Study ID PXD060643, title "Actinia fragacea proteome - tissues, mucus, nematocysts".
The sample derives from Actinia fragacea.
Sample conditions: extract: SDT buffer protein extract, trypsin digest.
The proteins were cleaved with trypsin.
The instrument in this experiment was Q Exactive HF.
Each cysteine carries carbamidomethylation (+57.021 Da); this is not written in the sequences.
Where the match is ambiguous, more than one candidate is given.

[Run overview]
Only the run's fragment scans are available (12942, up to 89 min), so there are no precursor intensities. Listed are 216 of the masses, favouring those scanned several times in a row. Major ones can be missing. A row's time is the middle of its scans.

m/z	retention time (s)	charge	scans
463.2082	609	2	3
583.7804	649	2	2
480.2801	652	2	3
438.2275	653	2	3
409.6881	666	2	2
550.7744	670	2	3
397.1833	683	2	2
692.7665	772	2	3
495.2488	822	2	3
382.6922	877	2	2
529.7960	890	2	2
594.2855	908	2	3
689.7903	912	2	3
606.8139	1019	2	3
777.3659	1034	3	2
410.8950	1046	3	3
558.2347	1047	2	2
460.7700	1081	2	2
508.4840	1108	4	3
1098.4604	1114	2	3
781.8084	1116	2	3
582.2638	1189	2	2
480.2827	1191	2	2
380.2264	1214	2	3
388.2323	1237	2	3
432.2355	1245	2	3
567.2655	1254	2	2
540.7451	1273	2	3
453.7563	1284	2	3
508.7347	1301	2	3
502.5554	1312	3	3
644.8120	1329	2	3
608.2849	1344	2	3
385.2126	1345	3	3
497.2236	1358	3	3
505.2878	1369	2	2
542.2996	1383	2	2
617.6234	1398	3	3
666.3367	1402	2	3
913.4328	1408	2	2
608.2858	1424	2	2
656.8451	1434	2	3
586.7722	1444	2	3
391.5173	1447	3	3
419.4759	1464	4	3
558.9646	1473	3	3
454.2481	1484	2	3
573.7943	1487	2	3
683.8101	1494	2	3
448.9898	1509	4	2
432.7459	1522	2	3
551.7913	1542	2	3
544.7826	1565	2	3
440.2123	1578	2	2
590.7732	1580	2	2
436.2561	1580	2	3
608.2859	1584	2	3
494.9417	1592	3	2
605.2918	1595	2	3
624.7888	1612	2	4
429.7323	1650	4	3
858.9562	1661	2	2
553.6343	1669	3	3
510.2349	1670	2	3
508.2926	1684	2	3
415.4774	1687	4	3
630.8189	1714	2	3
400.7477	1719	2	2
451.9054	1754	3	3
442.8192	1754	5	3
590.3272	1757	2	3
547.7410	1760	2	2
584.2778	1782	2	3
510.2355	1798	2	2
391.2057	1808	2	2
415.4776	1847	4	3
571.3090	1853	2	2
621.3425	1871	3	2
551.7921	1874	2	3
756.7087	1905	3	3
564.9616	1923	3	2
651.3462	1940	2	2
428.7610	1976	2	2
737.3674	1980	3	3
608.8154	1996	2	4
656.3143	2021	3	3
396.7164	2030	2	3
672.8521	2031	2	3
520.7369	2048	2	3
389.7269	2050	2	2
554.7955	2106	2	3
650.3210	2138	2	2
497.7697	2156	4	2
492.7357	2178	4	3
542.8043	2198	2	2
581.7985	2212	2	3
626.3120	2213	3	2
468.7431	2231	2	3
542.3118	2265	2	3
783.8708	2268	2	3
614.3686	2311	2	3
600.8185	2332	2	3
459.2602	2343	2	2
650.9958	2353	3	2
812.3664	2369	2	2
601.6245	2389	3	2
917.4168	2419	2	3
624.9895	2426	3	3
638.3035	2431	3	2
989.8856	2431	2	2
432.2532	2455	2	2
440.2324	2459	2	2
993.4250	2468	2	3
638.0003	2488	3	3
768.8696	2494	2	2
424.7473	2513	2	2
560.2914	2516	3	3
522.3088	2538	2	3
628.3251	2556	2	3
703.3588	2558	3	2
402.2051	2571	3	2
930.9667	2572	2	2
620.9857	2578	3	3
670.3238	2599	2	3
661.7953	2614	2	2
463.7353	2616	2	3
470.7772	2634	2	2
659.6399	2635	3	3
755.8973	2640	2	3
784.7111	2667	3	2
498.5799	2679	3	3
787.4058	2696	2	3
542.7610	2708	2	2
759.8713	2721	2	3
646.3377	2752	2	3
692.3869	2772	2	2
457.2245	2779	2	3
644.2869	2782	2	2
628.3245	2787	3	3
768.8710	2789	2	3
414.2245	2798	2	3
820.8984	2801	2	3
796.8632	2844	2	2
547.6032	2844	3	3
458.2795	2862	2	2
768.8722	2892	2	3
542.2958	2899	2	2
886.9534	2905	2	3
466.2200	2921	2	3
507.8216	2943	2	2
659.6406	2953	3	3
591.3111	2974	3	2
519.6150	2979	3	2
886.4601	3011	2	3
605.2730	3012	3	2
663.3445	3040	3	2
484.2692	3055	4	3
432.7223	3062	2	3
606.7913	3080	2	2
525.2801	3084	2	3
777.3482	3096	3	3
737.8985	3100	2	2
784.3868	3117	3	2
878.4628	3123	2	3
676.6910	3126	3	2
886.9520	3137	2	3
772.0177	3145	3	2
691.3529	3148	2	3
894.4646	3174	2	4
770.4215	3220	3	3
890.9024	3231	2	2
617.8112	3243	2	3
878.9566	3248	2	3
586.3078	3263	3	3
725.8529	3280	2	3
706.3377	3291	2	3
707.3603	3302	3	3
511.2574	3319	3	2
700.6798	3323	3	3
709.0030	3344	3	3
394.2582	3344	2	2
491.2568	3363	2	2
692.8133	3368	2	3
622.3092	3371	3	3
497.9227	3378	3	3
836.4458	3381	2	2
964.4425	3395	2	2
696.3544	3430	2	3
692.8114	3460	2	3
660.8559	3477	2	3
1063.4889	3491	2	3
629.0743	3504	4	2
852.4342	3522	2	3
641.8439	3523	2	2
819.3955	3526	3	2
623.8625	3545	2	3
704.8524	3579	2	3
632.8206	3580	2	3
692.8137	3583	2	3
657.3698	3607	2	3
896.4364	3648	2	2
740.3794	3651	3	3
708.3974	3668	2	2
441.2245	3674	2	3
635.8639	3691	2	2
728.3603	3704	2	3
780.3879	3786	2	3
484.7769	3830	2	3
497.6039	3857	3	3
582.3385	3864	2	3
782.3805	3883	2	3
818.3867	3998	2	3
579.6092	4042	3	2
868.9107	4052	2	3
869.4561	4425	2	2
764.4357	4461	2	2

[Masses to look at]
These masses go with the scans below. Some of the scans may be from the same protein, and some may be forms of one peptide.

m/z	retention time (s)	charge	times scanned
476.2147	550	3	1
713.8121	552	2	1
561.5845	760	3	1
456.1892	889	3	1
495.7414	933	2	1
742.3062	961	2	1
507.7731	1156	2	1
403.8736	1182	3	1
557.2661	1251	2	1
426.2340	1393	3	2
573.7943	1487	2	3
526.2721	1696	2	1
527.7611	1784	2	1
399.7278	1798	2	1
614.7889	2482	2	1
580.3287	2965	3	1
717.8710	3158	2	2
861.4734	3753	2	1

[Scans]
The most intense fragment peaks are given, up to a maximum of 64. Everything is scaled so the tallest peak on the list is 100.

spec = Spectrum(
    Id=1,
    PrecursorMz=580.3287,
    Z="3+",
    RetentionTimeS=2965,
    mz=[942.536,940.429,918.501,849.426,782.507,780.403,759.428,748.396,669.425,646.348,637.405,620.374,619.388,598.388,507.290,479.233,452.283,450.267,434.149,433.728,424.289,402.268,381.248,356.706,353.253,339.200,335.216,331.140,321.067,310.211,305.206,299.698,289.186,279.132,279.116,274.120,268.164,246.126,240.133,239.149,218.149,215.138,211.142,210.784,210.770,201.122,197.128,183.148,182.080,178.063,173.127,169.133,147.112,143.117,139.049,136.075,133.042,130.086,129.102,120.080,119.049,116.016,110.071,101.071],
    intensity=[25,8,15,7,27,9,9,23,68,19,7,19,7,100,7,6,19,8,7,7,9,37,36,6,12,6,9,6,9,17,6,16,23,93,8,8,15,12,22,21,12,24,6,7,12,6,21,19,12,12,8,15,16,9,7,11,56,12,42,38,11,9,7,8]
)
Fragment matches:
147.112,y1 +K
218.149,y2 +A
289.186,y3 +A
402.268,y4 +L
598.388,y6 +PV
299.698,y6++
669.425,y7 +A
335.216,y7++
782.507,y8 +I
942.536,y9 +C
637.405,b6
479.233,b8++ +CC
129.102,y1-H2O
130.086,y1-NH3
201.122,y2-NH3
239.149,b2-H2O
240.133,b2-NH3
120.080,b2-H2O++
450.267,b4-NH3
507.290,b5-NH3
619.388,b6-H2O
620.374,b6-NH3
780.403,b7-NH3
940.429,b8-NH3
101.071,a1
169.133,internal PV-CO
183.148,internal PI-CO
197.128,internal PV
211.142,internal PI
246.126,internal LC-CO
268.164,internal PIG
274.120,internal LC
310.211,internal PVL
321.067,internal CC
331.140,internal GLC
381.248,internal PIGL
434.149,internal LCC
452.283,internal PVLAA
133.042,Imm-C(cam)
Possible sequences:
#1 QKPIGLCCIAPVLAAK | confident, 99%
From: ES1 protein homolog, mitochondrial-like (LOC116292009, A0A6P8HR42, Actinia tenebrosa)

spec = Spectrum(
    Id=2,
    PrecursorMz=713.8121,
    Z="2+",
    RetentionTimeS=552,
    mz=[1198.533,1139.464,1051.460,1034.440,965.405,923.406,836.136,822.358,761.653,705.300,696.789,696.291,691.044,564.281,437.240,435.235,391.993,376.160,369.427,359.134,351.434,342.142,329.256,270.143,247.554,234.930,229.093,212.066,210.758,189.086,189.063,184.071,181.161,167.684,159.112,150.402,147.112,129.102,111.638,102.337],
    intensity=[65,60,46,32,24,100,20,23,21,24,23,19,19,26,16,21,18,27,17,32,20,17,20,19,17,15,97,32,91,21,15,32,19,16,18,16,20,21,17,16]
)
Fragment matches:
147.112,y1 +K
435.235,y3 +CK
564.281,y4 +E
822.358,y6 +EE
923.406,y7 +T
1051.460,y8 +Q
1198.533,y9 +F
229.093,b2 +NN
376.160,b3 +F
129.102,y1-H2O
1034.440,y8-NH3
212.066,b2-NH3
359.134,b3-NH3
705.300,p-NH3++
Possible sequences:
#1 NNFQTEEECKK | probable, 90%
From: BPTI/Kunitz domain-containing protein-like (LOC116302195, A0A6P8IKU1, Actinia tenebrosa)

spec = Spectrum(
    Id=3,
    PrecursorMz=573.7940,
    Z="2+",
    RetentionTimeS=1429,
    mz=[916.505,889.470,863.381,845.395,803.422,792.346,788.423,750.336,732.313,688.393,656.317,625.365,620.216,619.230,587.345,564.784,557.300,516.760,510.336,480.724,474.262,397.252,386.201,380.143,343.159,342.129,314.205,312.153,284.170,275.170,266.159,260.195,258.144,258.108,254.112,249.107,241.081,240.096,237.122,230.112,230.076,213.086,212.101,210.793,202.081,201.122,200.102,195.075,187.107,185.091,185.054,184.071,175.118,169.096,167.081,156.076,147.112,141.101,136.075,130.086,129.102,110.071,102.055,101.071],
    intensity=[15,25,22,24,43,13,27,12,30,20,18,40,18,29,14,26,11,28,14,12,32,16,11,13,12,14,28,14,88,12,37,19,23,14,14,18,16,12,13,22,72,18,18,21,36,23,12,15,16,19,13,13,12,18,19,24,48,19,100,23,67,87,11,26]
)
Fragment matches:
147.112,y1 +K
284.170,y2 +H
397.252,y3 +I
510.336,y4 +L
625.365,y5 +D
788.423,y6 +Y
889.470,y7 +T
258.108,b2 +QE
750.336,b6
129.102,y1-H2O
130.086,y1-NH3
266.159,y2-H2O
386.201,y6-NH3++
240.096,b2-H2O
241.081,b2-NH3
342.129,b3-NH3
619.230,b5-H2O
620.216,b5-NH3
732.313,b6-H2O
845.395,b7-H2O
101.071,a1
230.112,a2
564.784,p-H2O++
380.143,internal TYD
102.055,Imm-E
110.071,Imm-H
136.075,Imm-Y
Possible sequences:
#1 QETYDLIHK | confident, 99%
From: Uncharacterized protein LOC116302668 (LOC116302668, A0A6P8IM20, Actinia tenebrosa)

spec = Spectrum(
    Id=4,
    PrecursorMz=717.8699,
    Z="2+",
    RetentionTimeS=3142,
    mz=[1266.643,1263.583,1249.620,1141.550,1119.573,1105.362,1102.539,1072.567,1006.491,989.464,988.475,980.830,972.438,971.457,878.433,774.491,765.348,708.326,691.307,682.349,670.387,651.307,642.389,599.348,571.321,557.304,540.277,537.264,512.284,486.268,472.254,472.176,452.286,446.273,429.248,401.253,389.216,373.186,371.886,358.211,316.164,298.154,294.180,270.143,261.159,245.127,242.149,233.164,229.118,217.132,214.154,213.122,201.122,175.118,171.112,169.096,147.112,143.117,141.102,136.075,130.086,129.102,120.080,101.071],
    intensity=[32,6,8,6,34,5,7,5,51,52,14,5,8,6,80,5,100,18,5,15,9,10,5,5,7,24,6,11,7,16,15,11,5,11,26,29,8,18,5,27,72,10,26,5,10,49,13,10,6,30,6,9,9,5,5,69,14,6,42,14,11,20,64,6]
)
Fragment matches:
147.112,y1 +K
294.180,y2 +F
537.264,y4 +NE
651.307,y5 +N
708.326,y6 +G
765.348,y7 +G
878.433,y8 +I
1006.491,y9 +Q
1119.573,y10 +L
1266.643,y11 +F
682.349,y12++ +P
169.096,b2 +AP
316.164,b3 +F
429.248,b4 +L
557.304,b5 +Q
670.387,b6 +I
1141.550,b11
129.102,y1-H2O
130.086,y1-NH3
691.307,y6-NH3
988.475,y9-H2O
989.464,y9-NH3
1102.539,y10-NH3
1249.620,y11-NH3
298.154,b3-H2O
540.277,b5-NH3
141.102,a2
401.253,a4
642.389,a6
143.117,internal IG-CO
171.112,internal IG
214.154,internal LQ-CO
217.132,internal PF-CO
233.164,internal FL-CO
242.149,internal LQ
245.127,internal PF
261.159,internal FL
358.211,internal PFL
389.216,internal FLQ
486.268,internal PFLQ
599.348,internal PFLQI
101.071,Imm-Q
120.080,Imm-F
Possible sequences:
#1 APFLQIGGNNEFK | confident, 99%
From: Uncharacterized protein LOC116302668 (LOC116302668, A0A6P8IM20, Actinia tenebrosa)

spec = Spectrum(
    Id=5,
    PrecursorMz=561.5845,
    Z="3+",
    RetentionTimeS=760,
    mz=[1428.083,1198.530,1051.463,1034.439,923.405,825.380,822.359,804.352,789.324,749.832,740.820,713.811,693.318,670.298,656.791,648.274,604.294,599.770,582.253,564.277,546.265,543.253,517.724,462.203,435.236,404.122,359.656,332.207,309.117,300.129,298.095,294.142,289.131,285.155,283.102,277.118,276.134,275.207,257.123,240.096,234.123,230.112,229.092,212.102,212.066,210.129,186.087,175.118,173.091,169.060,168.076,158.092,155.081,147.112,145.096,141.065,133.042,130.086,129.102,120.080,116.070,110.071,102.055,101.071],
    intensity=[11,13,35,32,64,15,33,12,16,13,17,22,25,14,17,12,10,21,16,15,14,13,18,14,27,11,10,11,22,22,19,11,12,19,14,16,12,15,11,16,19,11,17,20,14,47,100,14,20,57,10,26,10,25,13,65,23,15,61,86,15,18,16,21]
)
Against scan 2, this peptide measures about 256.12 Da heavier. Shared peaks include that scan's y1, y3, y4, y6, y7, y8 and y9.
Fragment matches:
147.112,y1 +K
275.207,y2 +K
435.236,y3 +C
564.277,y4 +E
693.318,y5 +E
822.359,y6 +E
923.405,y7 +T
462.203,y7++
1051.463,y8 +Q
1198.530,y9 +F
599.770,y9++
656.791,y10++ +N
713.811,y11++ +N
186.087,b2 +AN
257.123,b3 +A
129.102,y1-H2O
130.086,y1-NH3
546.265,y4-H2O
804.352,y6-H2O
1034.439,y8-NH3
517.724,y8-NH3++
648.274,y10-NH3++
740.820,y12-NH3++
168.076,b2-H2O
169.060,b2-NH3
240.096,b3-NH3
158.092,a2
212.102,internal QT-H2O
229.092,internal NN
230.112,internal QT
276.134,internal FQ
289.131,internal CK
300.129,internal NAN
101.071,Imm-Q
102.055,Imm-E
120.080,Imm-F
133.042,Imm-C(cam)
Possible sequences:
#1 ANANNFQTEEECKK | confident, 99%
From: BPTI/Kunitz domain-containing protein-like (LOC116302195, A0A6P8IKU1, Actinia tenebrosa)

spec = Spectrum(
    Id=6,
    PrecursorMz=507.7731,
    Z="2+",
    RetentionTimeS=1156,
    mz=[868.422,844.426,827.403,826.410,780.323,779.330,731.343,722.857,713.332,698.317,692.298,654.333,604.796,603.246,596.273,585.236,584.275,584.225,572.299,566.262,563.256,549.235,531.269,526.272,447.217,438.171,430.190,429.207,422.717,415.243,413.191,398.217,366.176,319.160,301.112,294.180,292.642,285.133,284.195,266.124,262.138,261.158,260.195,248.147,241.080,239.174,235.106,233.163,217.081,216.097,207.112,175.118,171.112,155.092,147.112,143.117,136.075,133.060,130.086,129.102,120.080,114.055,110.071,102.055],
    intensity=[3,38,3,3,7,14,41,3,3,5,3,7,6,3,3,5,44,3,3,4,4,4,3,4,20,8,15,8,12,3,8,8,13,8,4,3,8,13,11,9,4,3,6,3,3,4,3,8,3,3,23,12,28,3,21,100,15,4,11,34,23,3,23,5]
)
Fragment matches:
147.112,y1 +K
262.138,y2 +D
319.160,y3 +G
447.217,y4 +Q
584.275,y5 +H
292.642,y5++
731.343,y6 +F
366.176,y6++
844.426,y7 +L
422.717,y7++
171.112,b2 +GI
284.195,b3 +L
868.422,b8
129.102,y1-H2O
130.086,y1-NH3
429.207,y4-H2O
430.190,y4-NH3
566.262,y5-H2O
713.332,y6-H2O
826.410,y7-H2O
827.403,y7-NH3
143.117,a2
233.163,internal LF-CO
261.158,internal LF
266.124,internal HQ
285.133,internal FH
301.112,internal QGD
398.217,internal LFH
413.191,internal FHQ
438.171,internal HQGD
526.272,internal LFHQ
110.071,Imm-H
120.080,Imm-F
Possible sequences:
#1 GILFHQGDK | confident, 99%
From: EGF and laminin G domain-containing protein-like (LOC116295432, A0A6P8HRT5, Actinia tenebrosa)

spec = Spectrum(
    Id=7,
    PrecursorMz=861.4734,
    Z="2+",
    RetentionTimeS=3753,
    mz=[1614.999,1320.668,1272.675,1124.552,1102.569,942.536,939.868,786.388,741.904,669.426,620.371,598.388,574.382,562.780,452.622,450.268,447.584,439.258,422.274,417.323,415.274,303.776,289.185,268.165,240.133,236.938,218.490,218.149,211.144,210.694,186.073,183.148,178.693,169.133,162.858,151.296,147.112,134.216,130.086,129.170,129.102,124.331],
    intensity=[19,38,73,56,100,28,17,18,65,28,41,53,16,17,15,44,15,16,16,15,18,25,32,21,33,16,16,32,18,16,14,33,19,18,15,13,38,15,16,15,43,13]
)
Compared with scan 1, the neutral mass is about 17.03 Da lighter. The peaks in common include scan 1's y1, y2, y3, y6, y7 and y9. Shifted by that mass: scan 1's b6 to 620.371.
Fragment matches:
147.112,y1 +K
218.149,y2 +A
289.185,y3 +A
598.388,y6 +PVL
669.426,y7 +A
942.536,y9 +CI
1102.569,y10 +C
1272.675,y12 +GL
741.904,y14++ +PI
240.133,b2 +[Gln->pyro-Glu]-QK
450.268,b4 +PI
620.371,b6 +GL
1124.552,b10
562.780,b10++
1320.668,b12 +PV
129.102,y1-H2O
130.086,y1-NH3
422.274,a4
183.148,internal PI-CO
211.144,internal PI
268.165,internal PIG
Possible sequences:
#1 [Gln->pyro-Glu]-QKPIGLCCIAPVLAAK | confident, 99%
From: ES1 protein homolog, mitochondrial-like (LOC116292009, A0A6P8HR42, Actinia tenebrosa)

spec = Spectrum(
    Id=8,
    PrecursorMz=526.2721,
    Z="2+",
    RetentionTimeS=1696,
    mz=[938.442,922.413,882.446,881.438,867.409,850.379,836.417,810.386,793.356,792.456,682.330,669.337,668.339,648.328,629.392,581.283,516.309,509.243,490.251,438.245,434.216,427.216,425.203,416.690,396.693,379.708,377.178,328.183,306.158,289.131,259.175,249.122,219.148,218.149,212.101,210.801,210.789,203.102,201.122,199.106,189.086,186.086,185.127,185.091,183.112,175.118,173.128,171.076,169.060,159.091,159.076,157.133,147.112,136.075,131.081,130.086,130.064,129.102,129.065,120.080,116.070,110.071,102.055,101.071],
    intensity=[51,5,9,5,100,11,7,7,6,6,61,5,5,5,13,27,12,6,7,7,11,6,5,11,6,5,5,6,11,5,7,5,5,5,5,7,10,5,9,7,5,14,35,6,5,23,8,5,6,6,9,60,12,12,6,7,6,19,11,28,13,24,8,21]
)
Fragment matches:
175.118,y1 +R
306.158,y2 +M
434.216,y3 +Q
581.283,y4 +F
682.330,y5 +T
810.386,y6 +Q
867.409,y7 +G
938.442,y8 +A
185.127,b2 +LA
289.131,y2-NH3
793.356,y6-NH3
396.693,y6-H2O++
850.379,y7-NH3
425.203,y7-H2O++
157.133,a2
129.065,internal AG
186.086,internal GQ
249.122,internal TF
377.178,internal QTF
101.071,Imm-Q
120.080,Imm-F
Possible sequences:
#1 LAGQTFQMR | confident, 99%
From: Four and a half LIM domains protein 2-like (LOC116299766, A0A6P8IAU5, Actinia tenebrosa)

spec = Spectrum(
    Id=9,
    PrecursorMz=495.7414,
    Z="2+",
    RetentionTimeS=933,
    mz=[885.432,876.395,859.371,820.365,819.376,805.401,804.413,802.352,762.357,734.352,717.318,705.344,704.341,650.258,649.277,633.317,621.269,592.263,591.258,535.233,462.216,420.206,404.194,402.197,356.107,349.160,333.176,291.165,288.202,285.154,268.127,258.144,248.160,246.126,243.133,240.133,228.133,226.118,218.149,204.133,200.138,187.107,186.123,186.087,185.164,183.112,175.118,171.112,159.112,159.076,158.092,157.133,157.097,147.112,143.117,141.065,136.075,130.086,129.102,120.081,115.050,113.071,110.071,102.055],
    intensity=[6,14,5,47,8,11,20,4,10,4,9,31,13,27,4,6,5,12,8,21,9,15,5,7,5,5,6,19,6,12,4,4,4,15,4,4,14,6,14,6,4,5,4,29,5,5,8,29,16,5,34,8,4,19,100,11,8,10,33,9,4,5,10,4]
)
Fragment matches: -
Possible sequences: unidentified

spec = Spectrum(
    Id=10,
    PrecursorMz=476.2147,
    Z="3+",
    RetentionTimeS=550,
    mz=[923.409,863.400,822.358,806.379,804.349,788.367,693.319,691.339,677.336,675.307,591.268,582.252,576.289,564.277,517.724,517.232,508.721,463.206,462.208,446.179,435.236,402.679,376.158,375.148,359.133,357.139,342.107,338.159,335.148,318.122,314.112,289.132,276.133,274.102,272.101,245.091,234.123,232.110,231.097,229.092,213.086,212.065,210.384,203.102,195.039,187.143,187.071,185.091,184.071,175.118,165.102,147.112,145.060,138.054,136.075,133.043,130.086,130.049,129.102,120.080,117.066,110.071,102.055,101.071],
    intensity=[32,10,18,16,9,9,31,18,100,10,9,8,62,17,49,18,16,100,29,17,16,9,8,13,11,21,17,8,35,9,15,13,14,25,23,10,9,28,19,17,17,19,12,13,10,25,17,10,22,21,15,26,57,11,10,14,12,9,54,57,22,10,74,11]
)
The same neutral mass as scan 2, in a different charge state and at about the same time. Recurring here: scan 2's b2, b3, y1, y3, y4, y6 and y7.
Fragment matches:
147.112,y1 +K
435.236,y3 +CK
564.277,y4 +E
693.319,y5 +E
822.358,y6 +E
923.409,y7 +T
462.208,y7++
229.092,b2 +NN
376.158,b3 +F
129.102,y1-H2O
130.086,y1-NH3
675.307,y5-H2O
338.159,y5-H2O++
804.349,y6-H2O
402.679,y6-H2O++
517.232,y8-H2O++
517.724,y8-NH3++
212.065,b2-NH3
359.133,b3-NH3
101.071,Imm-Q
102.055,Imm-E
120.080,Imm-F
133.043,Imm-C(cam)
Possible sequences:
#1 NNFQTEEECKK | confident, 99%
From: BPTI/Kunitz domain-containing protein-like (LOC116302195, A0A6P8IKU1, Actinia tenebrosa)

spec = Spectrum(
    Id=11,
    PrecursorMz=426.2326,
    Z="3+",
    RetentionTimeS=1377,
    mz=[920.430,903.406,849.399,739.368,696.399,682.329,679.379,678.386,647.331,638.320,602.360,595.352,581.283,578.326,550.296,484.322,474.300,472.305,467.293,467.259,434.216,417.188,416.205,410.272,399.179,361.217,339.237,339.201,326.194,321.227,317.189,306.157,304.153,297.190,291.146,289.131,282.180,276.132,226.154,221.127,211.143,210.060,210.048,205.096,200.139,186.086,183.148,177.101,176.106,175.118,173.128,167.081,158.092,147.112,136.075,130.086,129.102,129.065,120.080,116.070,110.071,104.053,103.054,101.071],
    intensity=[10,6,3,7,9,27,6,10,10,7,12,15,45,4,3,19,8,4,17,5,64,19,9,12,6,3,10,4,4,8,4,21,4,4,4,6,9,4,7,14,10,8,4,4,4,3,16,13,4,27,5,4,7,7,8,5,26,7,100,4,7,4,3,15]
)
Compared with scan 8, this peptide measures about 225.15 Da heavier. Recurring here: that scan's y1, y2, y3, y4 and y5. Shifted by that mass: scan 8's b2 to 410.272 (b4 here).
Fragment matches:
175.118,y1 +R
306.157,y2 +M
434.216,y3 +Q
581.283,y4 +F
291.146,y4++
682.329,y5 +T
226.154,b2 +KP
339.237,b3 +L
410.272,b4 +A
467.293,b5 +G
595.352,b6 +Q
696.399,b7 +T
158.092,y1-NH3
289.131,y2-NH3
416.205,y3-H2O
417.188,y3-NH3
849.399,y7-H2O
920.430,y8-H2O
321.227,b3-H2O
578.326,b6-NH3
678.386,b7-H2O
679.379,b7-NH3
129.065,internal AG
183.148,internal PL-CO
186.086,internal GQ
211.143,internal PL
276.132,internal FQ
282.180,internal PLA
339.201,internal PLAG
467.259,internal PLAGQ
101.071,Imm-Q
104.053,Imm-M
120.080,Imm-F
Possible sequences:
#1 KPLAGQTFQMR | confident, 99%
From: Four and a half LIM domains protein 2-like (LOC116299766, A0A6P8IAU5, Actinia tenebrosa)

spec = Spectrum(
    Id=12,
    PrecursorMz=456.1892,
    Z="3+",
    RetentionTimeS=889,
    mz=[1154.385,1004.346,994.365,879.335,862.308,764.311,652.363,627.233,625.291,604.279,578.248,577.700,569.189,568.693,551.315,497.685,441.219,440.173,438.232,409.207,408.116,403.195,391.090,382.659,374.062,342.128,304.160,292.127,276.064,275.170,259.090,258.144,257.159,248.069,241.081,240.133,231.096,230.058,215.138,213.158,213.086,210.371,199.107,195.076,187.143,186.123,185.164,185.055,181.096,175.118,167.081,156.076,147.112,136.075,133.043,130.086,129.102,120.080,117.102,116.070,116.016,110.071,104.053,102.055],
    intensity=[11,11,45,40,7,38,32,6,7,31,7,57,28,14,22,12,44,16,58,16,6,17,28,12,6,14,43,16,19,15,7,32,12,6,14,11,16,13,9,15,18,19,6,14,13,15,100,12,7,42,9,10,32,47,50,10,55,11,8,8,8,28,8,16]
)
Fragment matches:
175.118,y1 +R
304.160,y2 +E
441.219,y3 +H
604.279,y4 +Y
764.311,y5 +C
382.659,y5++
879.335,y6 +D
440.173,y6++
994.365,y7 +D
497.685,y7++
1154.385,y8 +C
577.700,y8++
627.233,y9++ +V
213.158,b2 +LV
862.308,y6-NH3
568.693,y8-H2O++
569.189,y8-NH3++
185.164,a2
248.069,internal CD-CO
276.064,internal CD
391.090,internal CDD
102.055,Imm-E
110.071,Imm-H
133.043,Imm-C(cam)
136.075,Imm-Y
Possible sequences:
#1 LVCDDCYHER | confident, 99%
From: Four and a half LIM domains protein 2-like (LOC116299766, A0A6P8IAU5, Actinia tenebrosa)

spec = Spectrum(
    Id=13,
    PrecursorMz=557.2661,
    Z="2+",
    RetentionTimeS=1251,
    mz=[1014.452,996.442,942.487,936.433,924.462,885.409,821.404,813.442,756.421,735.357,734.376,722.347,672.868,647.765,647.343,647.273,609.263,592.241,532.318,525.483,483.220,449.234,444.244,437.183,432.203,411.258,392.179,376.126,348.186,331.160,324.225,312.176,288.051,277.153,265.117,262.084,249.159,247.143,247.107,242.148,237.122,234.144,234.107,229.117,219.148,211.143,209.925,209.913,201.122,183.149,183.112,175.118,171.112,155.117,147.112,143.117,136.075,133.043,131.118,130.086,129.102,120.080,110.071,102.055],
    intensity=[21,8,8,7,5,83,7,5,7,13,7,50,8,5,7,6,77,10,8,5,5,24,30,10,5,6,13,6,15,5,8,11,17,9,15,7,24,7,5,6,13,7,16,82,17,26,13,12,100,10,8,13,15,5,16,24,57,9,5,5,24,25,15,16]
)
Fragment matches:
147.112,y1 +K
234.144,y2 +S
348.186,y3 +N
449.234,y4 +T
609.263,y5 +C
722.347,y6 +L
885.409,y7 +Y
1014.452,y8 +E
229.117,b2 +VE
392.179,b3 +Y
129.102,y1-H2O
130.086,y1-NH3
331.160,y3-NH3
432.203,y4-NH3
592.241,y5-NH3
996.442,y8-H2O
201.122,a2
249.159,internal YL-CO
262.084,internal CT
277.153,internal YL
376.126,internal CTN
437.183,internal YLC
102.055,Imm-E
133.043,Imm-C(cam)
136.075,Imm-Y
Possible sequences:
#1 VEYLCTNSK | confident, 99%
From: EGF and laminin G domain-containing protein-like (LOC116295432, A0A6P8HRT5, Actinia tenebrosa)

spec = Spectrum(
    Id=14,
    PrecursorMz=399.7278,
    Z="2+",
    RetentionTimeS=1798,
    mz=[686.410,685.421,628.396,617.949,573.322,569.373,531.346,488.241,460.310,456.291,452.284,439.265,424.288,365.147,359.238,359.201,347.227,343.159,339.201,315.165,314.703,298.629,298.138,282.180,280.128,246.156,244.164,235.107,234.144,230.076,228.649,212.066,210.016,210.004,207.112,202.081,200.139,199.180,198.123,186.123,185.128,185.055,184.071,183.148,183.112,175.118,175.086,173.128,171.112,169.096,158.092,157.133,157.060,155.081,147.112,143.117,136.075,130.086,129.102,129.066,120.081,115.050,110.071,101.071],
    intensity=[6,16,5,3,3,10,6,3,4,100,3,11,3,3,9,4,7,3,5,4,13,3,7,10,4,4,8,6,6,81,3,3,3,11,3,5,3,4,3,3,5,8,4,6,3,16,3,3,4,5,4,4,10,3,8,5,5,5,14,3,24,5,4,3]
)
Fragment matches: -
Possible sequences: unknown

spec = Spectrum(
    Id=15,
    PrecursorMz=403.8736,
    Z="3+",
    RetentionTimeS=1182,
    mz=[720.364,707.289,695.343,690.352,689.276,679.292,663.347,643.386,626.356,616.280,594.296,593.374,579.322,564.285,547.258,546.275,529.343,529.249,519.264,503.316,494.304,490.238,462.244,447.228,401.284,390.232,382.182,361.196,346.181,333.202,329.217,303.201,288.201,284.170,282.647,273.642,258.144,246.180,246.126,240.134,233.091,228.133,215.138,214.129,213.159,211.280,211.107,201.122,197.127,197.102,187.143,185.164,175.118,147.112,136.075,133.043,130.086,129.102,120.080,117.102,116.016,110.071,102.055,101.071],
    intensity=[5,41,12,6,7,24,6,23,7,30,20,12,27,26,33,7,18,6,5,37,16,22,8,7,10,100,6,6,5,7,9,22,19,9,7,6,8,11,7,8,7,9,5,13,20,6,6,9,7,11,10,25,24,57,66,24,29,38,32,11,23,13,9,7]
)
Fragment matches:
147.112,y1 +K
246.180,y2 +V
303.201,y3 +G
390.232,y4 +S
503.316,y5 +I
663.347,y6 +C
720.364,y7 +G
214.129,b2 +GR
361.196,b3 +F
490.238,b4 +E
547.258,b5 +G
707.289,b6 +C
129.102,y1-H2O
130.086,y1-NH3
197.102,b2-NH3
529.249,b5-H2O
689.276,b6-H2O
333.202,a3
462.244,a4
519.264,a5
679.292,a6
201.122,internal IS
240.134,internal ISG-H2O
258.144,internal ISG
102.055,Imm-E
120.080,Imm-F
133.043,Imm-C(cam)
Possible sequences:
#1 GRFEGCISGVK | confident, 99%
From: EGF and laminin G domain-containing protein-like (LOC116295432, A0A6P8HRT5, Actinia tenebrosa)

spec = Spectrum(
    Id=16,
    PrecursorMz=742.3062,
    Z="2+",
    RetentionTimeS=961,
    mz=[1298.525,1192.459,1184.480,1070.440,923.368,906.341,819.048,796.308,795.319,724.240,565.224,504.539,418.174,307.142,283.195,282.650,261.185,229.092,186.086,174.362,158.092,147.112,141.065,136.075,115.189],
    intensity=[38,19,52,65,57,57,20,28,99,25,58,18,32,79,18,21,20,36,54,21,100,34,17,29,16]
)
Fragment matches:
147.112,y1 +K
307.142,y2 +C
565.224,y4 +EE
795.319,y6 +TE
923.368,y7 +Q
1070.440,y8 +F
1184.480,y9 +N
1298.525,y10 +N
186.086,b2 +NA
418.174,y3-H2O
906.341,y7-NH3
158.092,a2
229.092,internal NN
Possible sequences:
#1 NANNFQTEEECK | confident, 99%
From: BPTI/Kunitz domain-containing protein-like (LOC116302195, A0A6P8IKU1, Actinia tenebrosa)

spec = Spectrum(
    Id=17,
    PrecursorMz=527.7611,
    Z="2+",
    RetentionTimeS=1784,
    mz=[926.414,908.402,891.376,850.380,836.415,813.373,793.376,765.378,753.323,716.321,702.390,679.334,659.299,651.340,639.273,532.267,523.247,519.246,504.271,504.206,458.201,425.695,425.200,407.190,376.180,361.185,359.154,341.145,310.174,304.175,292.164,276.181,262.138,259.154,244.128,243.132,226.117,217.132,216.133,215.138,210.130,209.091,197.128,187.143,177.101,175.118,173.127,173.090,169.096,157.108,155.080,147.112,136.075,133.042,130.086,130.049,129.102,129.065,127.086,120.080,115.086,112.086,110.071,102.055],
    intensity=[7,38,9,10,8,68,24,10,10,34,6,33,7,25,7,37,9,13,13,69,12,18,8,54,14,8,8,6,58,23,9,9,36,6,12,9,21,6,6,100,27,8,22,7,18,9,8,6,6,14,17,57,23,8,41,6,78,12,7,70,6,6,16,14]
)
Fragment matches:
147.112,y1 +K
262.138,y2 +D
376.180,y3 +N
523.247,y4 +F
304.175,b2 +RF
532.267,b4 +PM
679.334,b5 +F
793.376,b6 +N
908.402,b7 +D
129.102,y1-H2O
130.086,y1-NH3
244.128,y2-H2O
359.154,y3-NH3
891.376,b7-NH3
276.181,a2
504.271,a4
651.340,a5
765.378,a6
519.246,p-NH3++
112.086,Imm-R-NH3
120.080,Imm-F
Possible sequences:
#1 RFPMFNDK | confident, 99%
From: Skeletal aspartic acid-rich protein 2-like isoform X1 (LOC116300756, A0A6P8IFK8, Actinia tenebrosa)

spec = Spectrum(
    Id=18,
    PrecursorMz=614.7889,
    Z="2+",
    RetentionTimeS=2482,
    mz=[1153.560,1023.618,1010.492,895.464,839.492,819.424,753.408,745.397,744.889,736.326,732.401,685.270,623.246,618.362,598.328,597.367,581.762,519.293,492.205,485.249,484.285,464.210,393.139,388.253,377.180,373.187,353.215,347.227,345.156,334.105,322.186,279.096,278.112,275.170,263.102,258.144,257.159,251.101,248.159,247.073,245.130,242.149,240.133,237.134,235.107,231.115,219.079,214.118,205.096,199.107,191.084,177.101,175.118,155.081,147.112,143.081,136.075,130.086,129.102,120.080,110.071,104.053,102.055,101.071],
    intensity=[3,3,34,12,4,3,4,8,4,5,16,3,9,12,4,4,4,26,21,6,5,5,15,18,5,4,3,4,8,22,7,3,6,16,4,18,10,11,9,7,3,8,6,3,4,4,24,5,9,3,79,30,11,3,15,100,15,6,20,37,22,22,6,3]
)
Fragment matches:
147.112,y1 +K
275.170,y2 +Q
388.253,y3 +L
519.293,y4 +M
618.362,y5 +V
732.401,y6 +N
895.464,y7 +Y
1010.492,y8 +D
219.079,b2 +SM
334.105,b3 +D
129.102,y1-H2O
130.086,y1-NH3
257.159,y2-H2O
258.144,y2-NH3
191.084,a2
214.118,internal NV
231.115,internal VM
242.149,internal LQ
245.130,internal ML
247.073,internal MD
251.101,internal DY-CO
278.112,internal YN
279.096,internal DY
345.156,internal NVM
373.187,internal MLQ
377.180,internal YNV
393.139,internal DYN
492.205,internal DYNV
101.071,Imm-Q
104.053,Imm-M
136.075,Imm-Y
Possible sequences:
#1 SMDYNVMLQK | confident, 99%
From: EGF and laminin G domain-containing protein-like (LOC116295432, A0A6P8HRT5, Actinia tenebrosa)
Likely interfering peptide: GFMNSSGHAILEIHVTK (3+), giving b2 205.096, y2 248.159, y3 347.227, y4 484.285, y5 597.367, y7 839.492, y9 1023.618

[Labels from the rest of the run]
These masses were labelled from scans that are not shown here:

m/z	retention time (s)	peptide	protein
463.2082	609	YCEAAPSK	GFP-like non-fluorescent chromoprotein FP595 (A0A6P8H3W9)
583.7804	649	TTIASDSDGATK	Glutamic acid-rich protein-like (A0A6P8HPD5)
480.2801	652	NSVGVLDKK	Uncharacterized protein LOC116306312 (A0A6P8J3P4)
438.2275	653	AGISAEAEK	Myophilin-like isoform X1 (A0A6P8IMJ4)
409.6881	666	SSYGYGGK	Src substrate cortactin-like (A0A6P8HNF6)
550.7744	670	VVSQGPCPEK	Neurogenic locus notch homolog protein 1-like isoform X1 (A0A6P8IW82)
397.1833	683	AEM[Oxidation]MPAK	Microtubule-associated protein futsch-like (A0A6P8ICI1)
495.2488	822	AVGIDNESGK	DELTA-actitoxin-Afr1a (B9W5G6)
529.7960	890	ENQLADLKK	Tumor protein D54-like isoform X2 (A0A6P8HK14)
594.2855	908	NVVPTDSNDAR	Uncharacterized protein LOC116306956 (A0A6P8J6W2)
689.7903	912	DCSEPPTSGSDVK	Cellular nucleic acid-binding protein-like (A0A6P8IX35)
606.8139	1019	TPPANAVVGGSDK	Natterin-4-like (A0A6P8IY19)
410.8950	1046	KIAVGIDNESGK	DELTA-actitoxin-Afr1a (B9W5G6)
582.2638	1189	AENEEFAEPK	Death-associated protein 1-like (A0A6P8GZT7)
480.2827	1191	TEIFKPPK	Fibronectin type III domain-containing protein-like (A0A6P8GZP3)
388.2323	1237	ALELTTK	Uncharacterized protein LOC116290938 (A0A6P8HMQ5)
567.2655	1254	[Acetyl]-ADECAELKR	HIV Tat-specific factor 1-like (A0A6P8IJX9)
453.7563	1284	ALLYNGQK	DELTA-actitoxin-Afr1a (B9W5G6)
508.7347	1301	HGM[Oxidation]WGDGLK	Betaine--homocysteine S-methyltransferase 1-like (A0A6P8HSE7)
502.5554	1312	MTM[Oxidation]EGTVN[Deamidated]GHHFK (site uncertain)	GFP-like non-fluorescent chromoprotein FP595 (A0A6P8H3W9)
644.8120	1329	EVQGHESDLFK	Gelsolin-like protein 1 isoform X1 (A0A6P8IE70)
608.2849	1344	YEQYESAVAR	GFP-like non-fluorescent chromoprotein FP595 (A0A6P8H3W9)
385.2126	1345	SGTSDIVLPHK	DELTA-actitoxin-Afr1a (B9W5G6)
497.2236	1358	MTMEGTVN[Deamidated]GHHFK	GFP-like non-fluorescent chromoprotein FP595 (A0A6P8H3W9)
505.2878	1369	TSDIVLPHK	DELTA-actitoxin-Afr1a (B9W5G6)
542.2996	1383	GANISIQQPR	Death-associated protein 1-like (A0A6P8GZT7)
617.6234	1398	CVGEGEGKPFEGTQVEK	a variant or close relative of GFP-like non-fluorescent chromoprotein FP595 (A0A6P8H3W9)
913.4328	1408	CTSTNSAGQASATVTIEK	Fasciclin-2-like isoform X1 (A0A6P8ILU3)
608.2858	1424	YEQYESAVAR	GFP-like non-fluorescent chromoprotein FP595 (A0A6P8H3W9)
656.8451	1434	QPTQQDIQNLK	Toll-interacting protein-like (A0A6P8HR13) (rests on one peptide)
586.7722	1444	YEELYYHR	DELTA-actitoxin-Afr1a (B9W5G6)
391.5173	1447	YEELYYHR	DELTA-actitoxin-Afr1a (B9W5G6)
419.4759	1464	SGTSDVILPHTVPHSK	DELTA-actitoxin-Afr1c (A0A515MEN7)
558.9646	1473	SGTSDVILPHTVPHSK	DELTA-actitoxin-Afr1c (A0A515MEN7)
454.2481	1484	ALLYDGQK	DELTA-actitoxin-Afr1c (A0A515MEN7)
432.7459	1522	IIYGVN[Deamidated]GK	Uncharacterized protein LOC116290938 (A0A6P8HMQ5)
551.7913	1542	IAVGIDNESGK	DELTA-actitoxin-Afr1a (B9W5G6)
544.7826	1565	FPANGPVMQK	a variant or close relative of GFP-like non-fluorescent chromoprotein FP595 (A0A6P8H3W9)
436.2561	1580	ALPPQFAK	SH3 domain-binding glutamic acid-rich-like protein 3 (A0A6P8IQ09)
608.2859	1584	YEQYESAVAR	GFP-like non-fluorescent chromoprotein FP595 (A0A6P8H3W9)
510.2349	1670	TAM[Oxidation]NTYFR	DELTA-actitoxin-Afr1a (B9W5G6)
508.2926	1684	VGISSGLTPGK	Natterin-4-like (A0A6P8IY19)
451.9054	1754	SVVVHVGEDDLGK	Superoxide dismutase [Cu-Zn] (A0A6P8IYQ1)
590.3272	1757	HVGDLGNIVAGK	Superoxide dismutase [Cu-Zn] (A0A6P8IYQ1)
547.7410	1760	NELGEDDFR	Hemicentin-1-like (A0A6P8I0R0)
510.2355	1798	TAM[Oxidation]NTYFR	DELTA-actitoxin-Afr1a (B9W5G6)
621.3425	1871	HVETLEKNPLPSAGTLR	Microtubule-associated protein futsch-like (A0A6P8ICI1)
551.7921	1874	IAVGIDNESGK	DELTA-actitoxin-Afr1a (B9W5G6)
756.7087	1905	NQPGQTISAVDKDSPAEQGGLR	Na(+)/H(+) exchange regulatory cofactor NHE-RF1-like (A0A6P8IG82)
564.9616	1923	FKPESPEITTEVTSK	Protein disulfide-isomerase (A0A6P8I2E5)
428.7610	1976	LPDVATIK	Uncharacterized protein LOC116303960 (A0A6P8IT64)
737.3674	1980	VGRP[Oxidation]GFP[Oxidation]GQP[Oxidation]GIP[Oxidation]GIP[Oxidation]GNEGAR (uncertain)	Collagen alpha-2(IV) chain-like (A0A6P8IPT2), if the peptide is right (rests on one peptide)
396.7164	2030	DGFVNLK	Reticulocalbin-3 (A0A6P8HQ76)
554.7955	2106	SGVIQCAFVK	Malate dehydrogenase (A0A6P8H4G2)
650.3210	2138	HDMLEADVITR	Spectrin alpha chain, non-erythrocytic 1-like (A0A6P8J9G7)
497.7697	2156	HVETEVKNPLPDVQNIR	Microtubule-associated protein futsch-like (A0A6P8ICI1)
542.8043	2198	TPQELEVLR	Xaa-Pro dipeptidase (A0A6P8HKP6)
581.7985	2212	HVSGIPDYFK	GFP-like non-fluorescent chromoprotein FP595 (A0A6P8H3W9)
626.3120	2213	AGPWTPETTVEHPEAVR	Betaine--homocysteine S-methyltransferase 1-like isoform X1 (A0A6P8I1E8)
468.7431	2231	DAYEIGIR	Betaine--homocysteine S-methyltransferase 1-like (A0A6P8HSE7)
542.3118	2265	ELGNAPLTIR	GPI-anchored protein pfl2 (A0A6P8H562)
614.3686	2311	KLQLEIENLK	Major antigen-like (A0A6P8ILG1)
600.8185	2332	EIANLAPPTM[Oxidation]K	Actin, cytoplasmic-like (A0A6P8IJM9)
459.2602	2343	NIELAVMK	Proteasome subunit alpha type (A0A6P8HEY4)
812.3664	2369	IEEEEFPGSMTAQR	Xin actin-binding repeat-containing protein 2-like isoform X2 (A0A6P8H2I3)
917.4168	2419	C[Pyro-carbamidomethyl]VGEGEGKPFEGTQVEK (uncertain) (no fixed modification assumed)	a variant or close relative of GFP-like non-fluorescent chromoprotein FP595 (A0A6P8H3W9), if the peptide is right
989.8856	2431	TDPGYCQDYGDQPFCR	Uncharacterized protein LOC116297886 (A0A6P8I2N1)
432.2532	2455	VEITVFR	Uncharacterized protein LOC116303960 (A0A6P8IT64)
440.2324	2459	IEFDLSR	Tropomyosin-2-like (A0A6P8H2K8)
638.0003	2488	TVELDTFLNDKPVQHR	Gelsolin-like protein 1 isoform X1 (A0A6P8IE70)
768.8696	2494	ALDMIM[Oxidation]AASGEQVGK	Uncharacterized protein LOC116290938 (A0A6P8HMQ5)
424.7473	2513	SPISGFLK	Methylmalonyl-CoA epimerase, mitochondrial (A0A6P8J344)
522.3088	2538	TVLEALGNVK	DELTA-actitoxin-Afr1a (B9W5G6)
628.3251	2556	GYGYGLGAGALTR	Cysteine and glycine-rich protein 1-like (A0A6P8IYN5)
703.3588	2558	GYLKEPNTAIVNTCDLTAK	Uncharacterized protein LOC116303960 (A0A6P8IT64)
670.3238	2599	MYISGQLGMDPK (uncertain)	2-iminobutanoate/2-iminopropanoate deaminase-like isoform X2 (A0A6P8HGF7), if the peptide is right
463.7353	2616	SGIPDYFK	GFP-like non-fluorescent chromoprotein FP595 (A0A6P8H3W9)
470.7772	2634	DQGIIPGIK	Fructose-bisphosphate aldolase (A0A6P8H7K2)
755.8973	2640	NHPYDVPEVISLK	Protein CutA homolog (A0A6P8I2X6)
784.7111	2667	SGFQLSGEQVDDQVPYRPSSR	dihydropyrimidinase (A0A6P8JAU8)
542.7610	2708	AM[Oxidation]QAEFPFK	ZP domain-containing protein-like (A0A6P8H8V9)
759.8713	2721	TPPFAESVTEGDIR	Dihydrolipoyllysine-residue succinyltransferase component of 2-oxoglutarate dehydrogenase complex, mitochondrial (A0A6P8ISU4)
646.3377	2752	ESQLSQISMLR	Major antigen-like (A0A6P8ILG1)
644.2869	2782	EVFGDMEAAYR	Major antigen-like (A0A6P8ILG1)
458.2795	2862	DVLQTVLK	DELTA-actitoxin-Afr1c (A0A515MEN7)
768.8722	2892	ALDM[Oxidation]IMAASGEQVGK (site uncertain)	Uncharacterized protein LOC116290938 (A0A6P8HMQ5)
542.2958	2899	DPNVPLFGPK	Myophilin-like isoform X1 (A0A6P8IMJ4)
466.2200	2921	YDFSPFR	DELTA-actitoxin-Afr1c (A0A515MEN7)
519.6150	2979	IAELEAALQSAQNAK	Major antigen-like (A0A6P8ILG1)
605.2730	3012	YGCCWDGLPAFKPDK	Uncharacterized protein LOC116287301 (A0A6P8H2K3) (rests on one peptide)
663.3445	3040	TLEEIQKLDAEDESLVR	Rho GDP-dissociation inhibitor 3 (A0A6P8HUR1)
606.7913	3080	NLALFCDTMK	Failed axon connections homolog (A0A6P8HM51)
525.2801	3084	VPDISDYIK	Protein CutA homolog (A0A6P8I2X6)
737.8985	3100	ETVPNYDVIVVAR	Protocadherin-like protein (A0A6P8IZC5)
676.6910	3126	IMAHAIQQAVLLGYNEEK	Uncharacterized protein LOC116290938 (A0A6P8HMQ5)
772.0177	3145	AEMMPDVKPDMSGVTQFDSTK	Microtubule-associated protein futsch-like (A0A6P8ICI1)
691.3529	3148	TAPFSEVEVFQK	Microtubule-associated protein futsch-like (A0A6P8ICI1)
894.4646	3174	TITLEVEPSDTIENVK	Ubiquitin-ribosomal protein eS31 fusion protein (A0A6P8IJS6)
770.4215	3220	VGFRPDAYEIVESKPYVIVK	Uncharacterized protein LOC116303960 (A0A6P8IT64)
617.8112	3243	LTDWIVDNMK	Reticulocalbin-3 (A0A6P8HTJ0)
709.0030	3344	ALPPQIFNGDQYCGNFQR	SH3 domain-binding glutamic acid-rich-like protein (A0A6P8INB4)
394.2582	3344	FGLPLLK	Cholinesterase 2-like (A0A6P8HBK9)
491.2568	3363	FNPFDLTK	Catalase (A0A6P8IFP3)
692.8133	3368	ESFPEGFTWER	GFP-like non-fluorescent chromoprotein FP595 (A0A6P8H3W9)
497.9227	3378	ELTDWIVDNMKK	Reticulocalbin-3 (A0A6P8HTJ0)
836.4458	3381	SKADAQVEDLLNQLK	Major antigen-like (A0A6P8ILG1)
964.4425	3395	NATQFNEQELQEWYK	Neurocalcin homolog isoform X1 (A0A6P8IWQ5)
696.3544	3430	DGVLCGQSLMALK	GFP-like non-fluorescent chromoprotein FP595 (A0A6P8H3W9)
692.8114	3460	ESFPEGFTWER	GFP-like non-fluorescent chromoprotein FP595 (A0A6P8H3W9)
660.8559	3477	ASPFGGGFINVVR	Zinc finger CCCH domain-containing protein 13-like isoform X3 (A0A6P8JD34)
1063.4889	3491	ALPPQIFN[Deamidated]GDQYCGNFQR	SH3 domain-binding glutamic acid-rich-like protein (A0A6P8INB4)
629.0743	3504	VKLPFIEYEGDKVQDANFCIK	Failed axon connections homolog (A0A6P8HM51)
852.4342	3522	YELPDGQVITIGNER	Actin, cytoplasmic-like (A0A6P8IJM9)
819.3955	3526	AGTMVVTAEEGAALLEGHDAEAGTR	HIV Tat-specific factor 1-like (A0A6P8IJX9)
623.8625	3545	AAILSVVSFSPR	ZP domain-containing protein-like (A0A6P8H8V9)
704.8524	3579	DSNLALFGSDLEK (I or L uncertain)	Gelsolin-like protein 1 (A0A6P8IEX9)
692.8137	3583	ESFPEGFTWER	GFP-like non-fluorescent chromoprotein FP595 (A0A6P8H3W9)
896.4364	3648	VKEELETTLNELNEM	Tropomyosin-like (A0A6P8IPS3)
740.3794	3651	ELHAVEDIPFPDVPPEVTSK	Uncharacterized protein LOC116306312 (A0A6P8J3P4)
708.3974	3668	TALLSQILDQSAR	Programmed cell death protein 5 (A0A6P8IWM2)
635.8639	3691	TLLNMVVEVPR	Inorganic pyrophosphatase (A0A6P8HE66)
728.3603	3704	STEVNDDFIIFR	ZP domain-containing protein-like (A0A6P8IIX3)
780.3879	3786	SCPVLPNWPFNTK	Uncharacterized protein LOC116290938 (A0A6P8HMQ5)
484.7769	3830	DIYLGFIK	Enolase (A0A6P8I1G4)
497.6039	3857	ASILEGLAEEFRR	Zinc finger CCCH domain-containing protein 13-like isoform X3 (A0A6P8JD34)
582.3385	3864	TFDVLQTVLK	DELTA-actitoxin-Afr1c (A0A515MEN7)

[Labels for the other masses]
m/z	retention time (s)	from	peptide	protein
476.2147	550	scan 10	NNFQTEEECKK	BPTI/Kunitz domain-containing protein-like (A0A6P8IKU1)
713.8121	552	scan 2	NNFQTEEECKK	BPTI/Kunitz domain-containing protein-like (A0A6P8IKU1)
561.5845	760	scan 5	ANANNFQTEEECKK	BPTI/Kunitz domain-containing protein-like (A0A6P8IKU1)
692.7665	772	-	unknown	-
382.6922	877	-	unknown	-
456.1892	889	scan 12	LVCDDCYHER	Four and a half LIM domains protein 2-like (A0A6P8IAU5)
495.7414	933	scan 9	unknown	-
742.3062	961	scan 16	NANNFQTEEECK	BPTI/Kunitz domain-containing protein-like (A0A6P8IKU1)
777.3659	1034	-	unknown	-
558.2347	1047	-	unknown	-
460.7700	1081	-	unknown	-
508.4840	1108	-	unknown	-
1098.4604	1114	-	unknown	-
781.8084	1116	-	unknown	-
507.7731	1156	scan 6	GILFHQGDK	EGF and laminin G domain-containing protein-like (A0A6P8HRT5)
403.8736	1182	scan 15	GRFEGCISGVK	EGF and laminin G domain-containing protein-like (A0A6P8HRT5)
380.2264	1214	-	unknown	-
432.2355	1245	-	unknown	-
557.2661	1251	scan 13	VEYLCTNSK	EGF and laminin G domain-containing protein-like (A0A6P8HRT5)
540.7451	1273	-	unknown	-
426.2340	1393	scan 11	KPLAGQTFQMR	Four and a half LIM domains protein 2-like (A0A6P8IAU5)
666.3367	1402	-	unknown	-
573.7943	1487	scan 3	QETYDLIHK	Uncharacterized protein LOC116302668 (A0A6P8IM20)
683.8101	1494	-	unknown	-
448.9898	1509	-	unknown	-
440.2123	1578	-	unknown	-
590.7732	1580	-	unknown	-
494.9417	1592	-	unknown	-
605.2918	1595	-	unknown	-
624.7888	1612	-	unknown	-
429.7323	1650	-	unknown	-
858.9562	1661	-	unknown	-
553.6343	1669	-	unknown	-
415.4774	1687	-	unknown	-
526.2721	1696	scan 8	LAGQTFQMR	Four and a half LIM domains protein 2-like (A0A6P8IAU5)
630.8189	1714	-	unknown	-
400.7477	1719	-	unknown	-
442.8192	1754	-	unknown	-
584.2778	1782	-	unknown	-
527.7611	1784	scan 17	RFPMFNDK	Skeletal aspartic acid-rich protein 2-like isoform X1 (A0A6P8IFK8)
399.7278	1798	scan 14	unknown	-
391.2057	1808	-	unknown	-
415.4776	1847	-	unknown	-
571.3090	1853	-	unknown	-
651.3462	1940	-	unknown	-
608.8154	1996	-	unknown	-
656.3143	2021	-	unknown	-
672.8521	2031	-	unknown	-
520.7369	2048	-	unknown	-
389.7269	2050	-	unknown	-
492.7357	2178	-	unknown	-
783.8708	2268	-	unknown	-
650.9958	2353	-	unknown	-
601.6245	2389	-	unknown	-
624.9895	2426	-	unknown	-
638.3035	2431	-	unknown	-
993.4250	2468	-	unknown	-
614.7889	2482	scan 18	SMDYNVMLQK	EGF and laminin G domain-containing protein-like (A0A6P8HRT5)
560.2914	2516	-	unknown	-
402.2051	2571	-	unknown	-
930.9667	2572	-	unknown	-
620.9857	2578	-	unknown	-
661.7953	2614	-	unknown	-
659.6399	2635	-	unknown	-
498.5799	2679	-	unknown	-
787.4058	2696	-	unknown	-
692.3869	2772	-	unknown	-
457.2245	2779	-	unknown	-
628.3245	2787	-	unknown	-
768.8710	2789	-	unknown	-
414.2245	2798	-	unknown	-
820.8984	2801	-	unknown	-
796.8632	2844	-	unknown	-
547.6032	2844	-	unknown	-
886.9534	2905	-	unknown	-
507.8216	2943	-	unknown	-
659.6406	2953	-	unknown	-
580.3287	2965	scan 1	QKPIGLCCIAPVLAAK	ES1 protein homolog, mitochondrial-like (A0A6P8HR42)
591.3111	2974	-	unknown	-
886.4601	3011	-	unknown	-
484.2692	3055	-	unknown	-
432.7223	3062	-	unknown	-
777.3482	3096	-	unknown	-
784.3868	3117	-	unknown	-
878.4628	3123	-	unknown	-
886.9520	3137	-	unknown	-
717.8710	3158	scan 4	APFLQIGGNNEFK	Uncharacterized protein LOC116302668 (A0A6P8IM20)
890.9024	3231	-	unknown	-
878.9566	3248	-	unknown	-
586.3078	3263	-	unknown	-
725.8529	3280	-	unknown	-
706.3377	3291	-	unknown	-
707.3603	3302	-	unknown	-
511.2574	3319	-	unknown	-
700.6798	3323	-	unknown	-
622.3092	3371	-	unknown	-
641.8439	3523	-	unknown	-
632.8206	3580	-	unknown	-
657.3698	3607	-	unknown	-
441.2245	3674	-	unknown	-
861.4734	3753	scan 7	[Gln->pyro-Glu]-QKPIGLCCIAPVLAAK	ES1 protein homolog, mitochondrial-like (A0A6P8HR42)
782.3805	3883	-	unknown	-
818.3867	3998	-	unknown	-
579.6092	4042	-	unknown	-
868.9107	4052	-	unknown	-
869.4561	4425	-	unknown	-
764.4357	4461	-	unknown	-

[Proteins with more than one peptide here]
- Scans 2, 5, 10 and 16: 3 peptides of BPTI/Kunitz domain-containing protein-like (LOC116302195, A0A6P8IKU1, Actinia tenebrosa). These scans cover residues 78-90 and 144-157 of its 160 residues.
- Scans 3 and 4: 2 peptides of Uncharacterized protein LOC116302668 (LOC116302668, A0A6P8IM20, Actinia tenebrosa). These scans cover residues 167-179 and 257-265 of its 382 residues.
- Scans 6, 13, 15 and 18: 4 peptides of EGF and laminin G domain-containing protein-like (LOC116295432, A0A6P8HRT5, Actinia tenebrosa). These scans cover residues 478-487, 526-534, 679-687 and 994-1004 of its 1158 residues.
- Scans 8, 11 and 12: 3 peptides of Four and a half LIM domains protein 2-like (LOC116299766, A0A6P8IAU5, Actinia tenebrosa). These scans cover residues 36-46 and 111-120 of its 180 residues.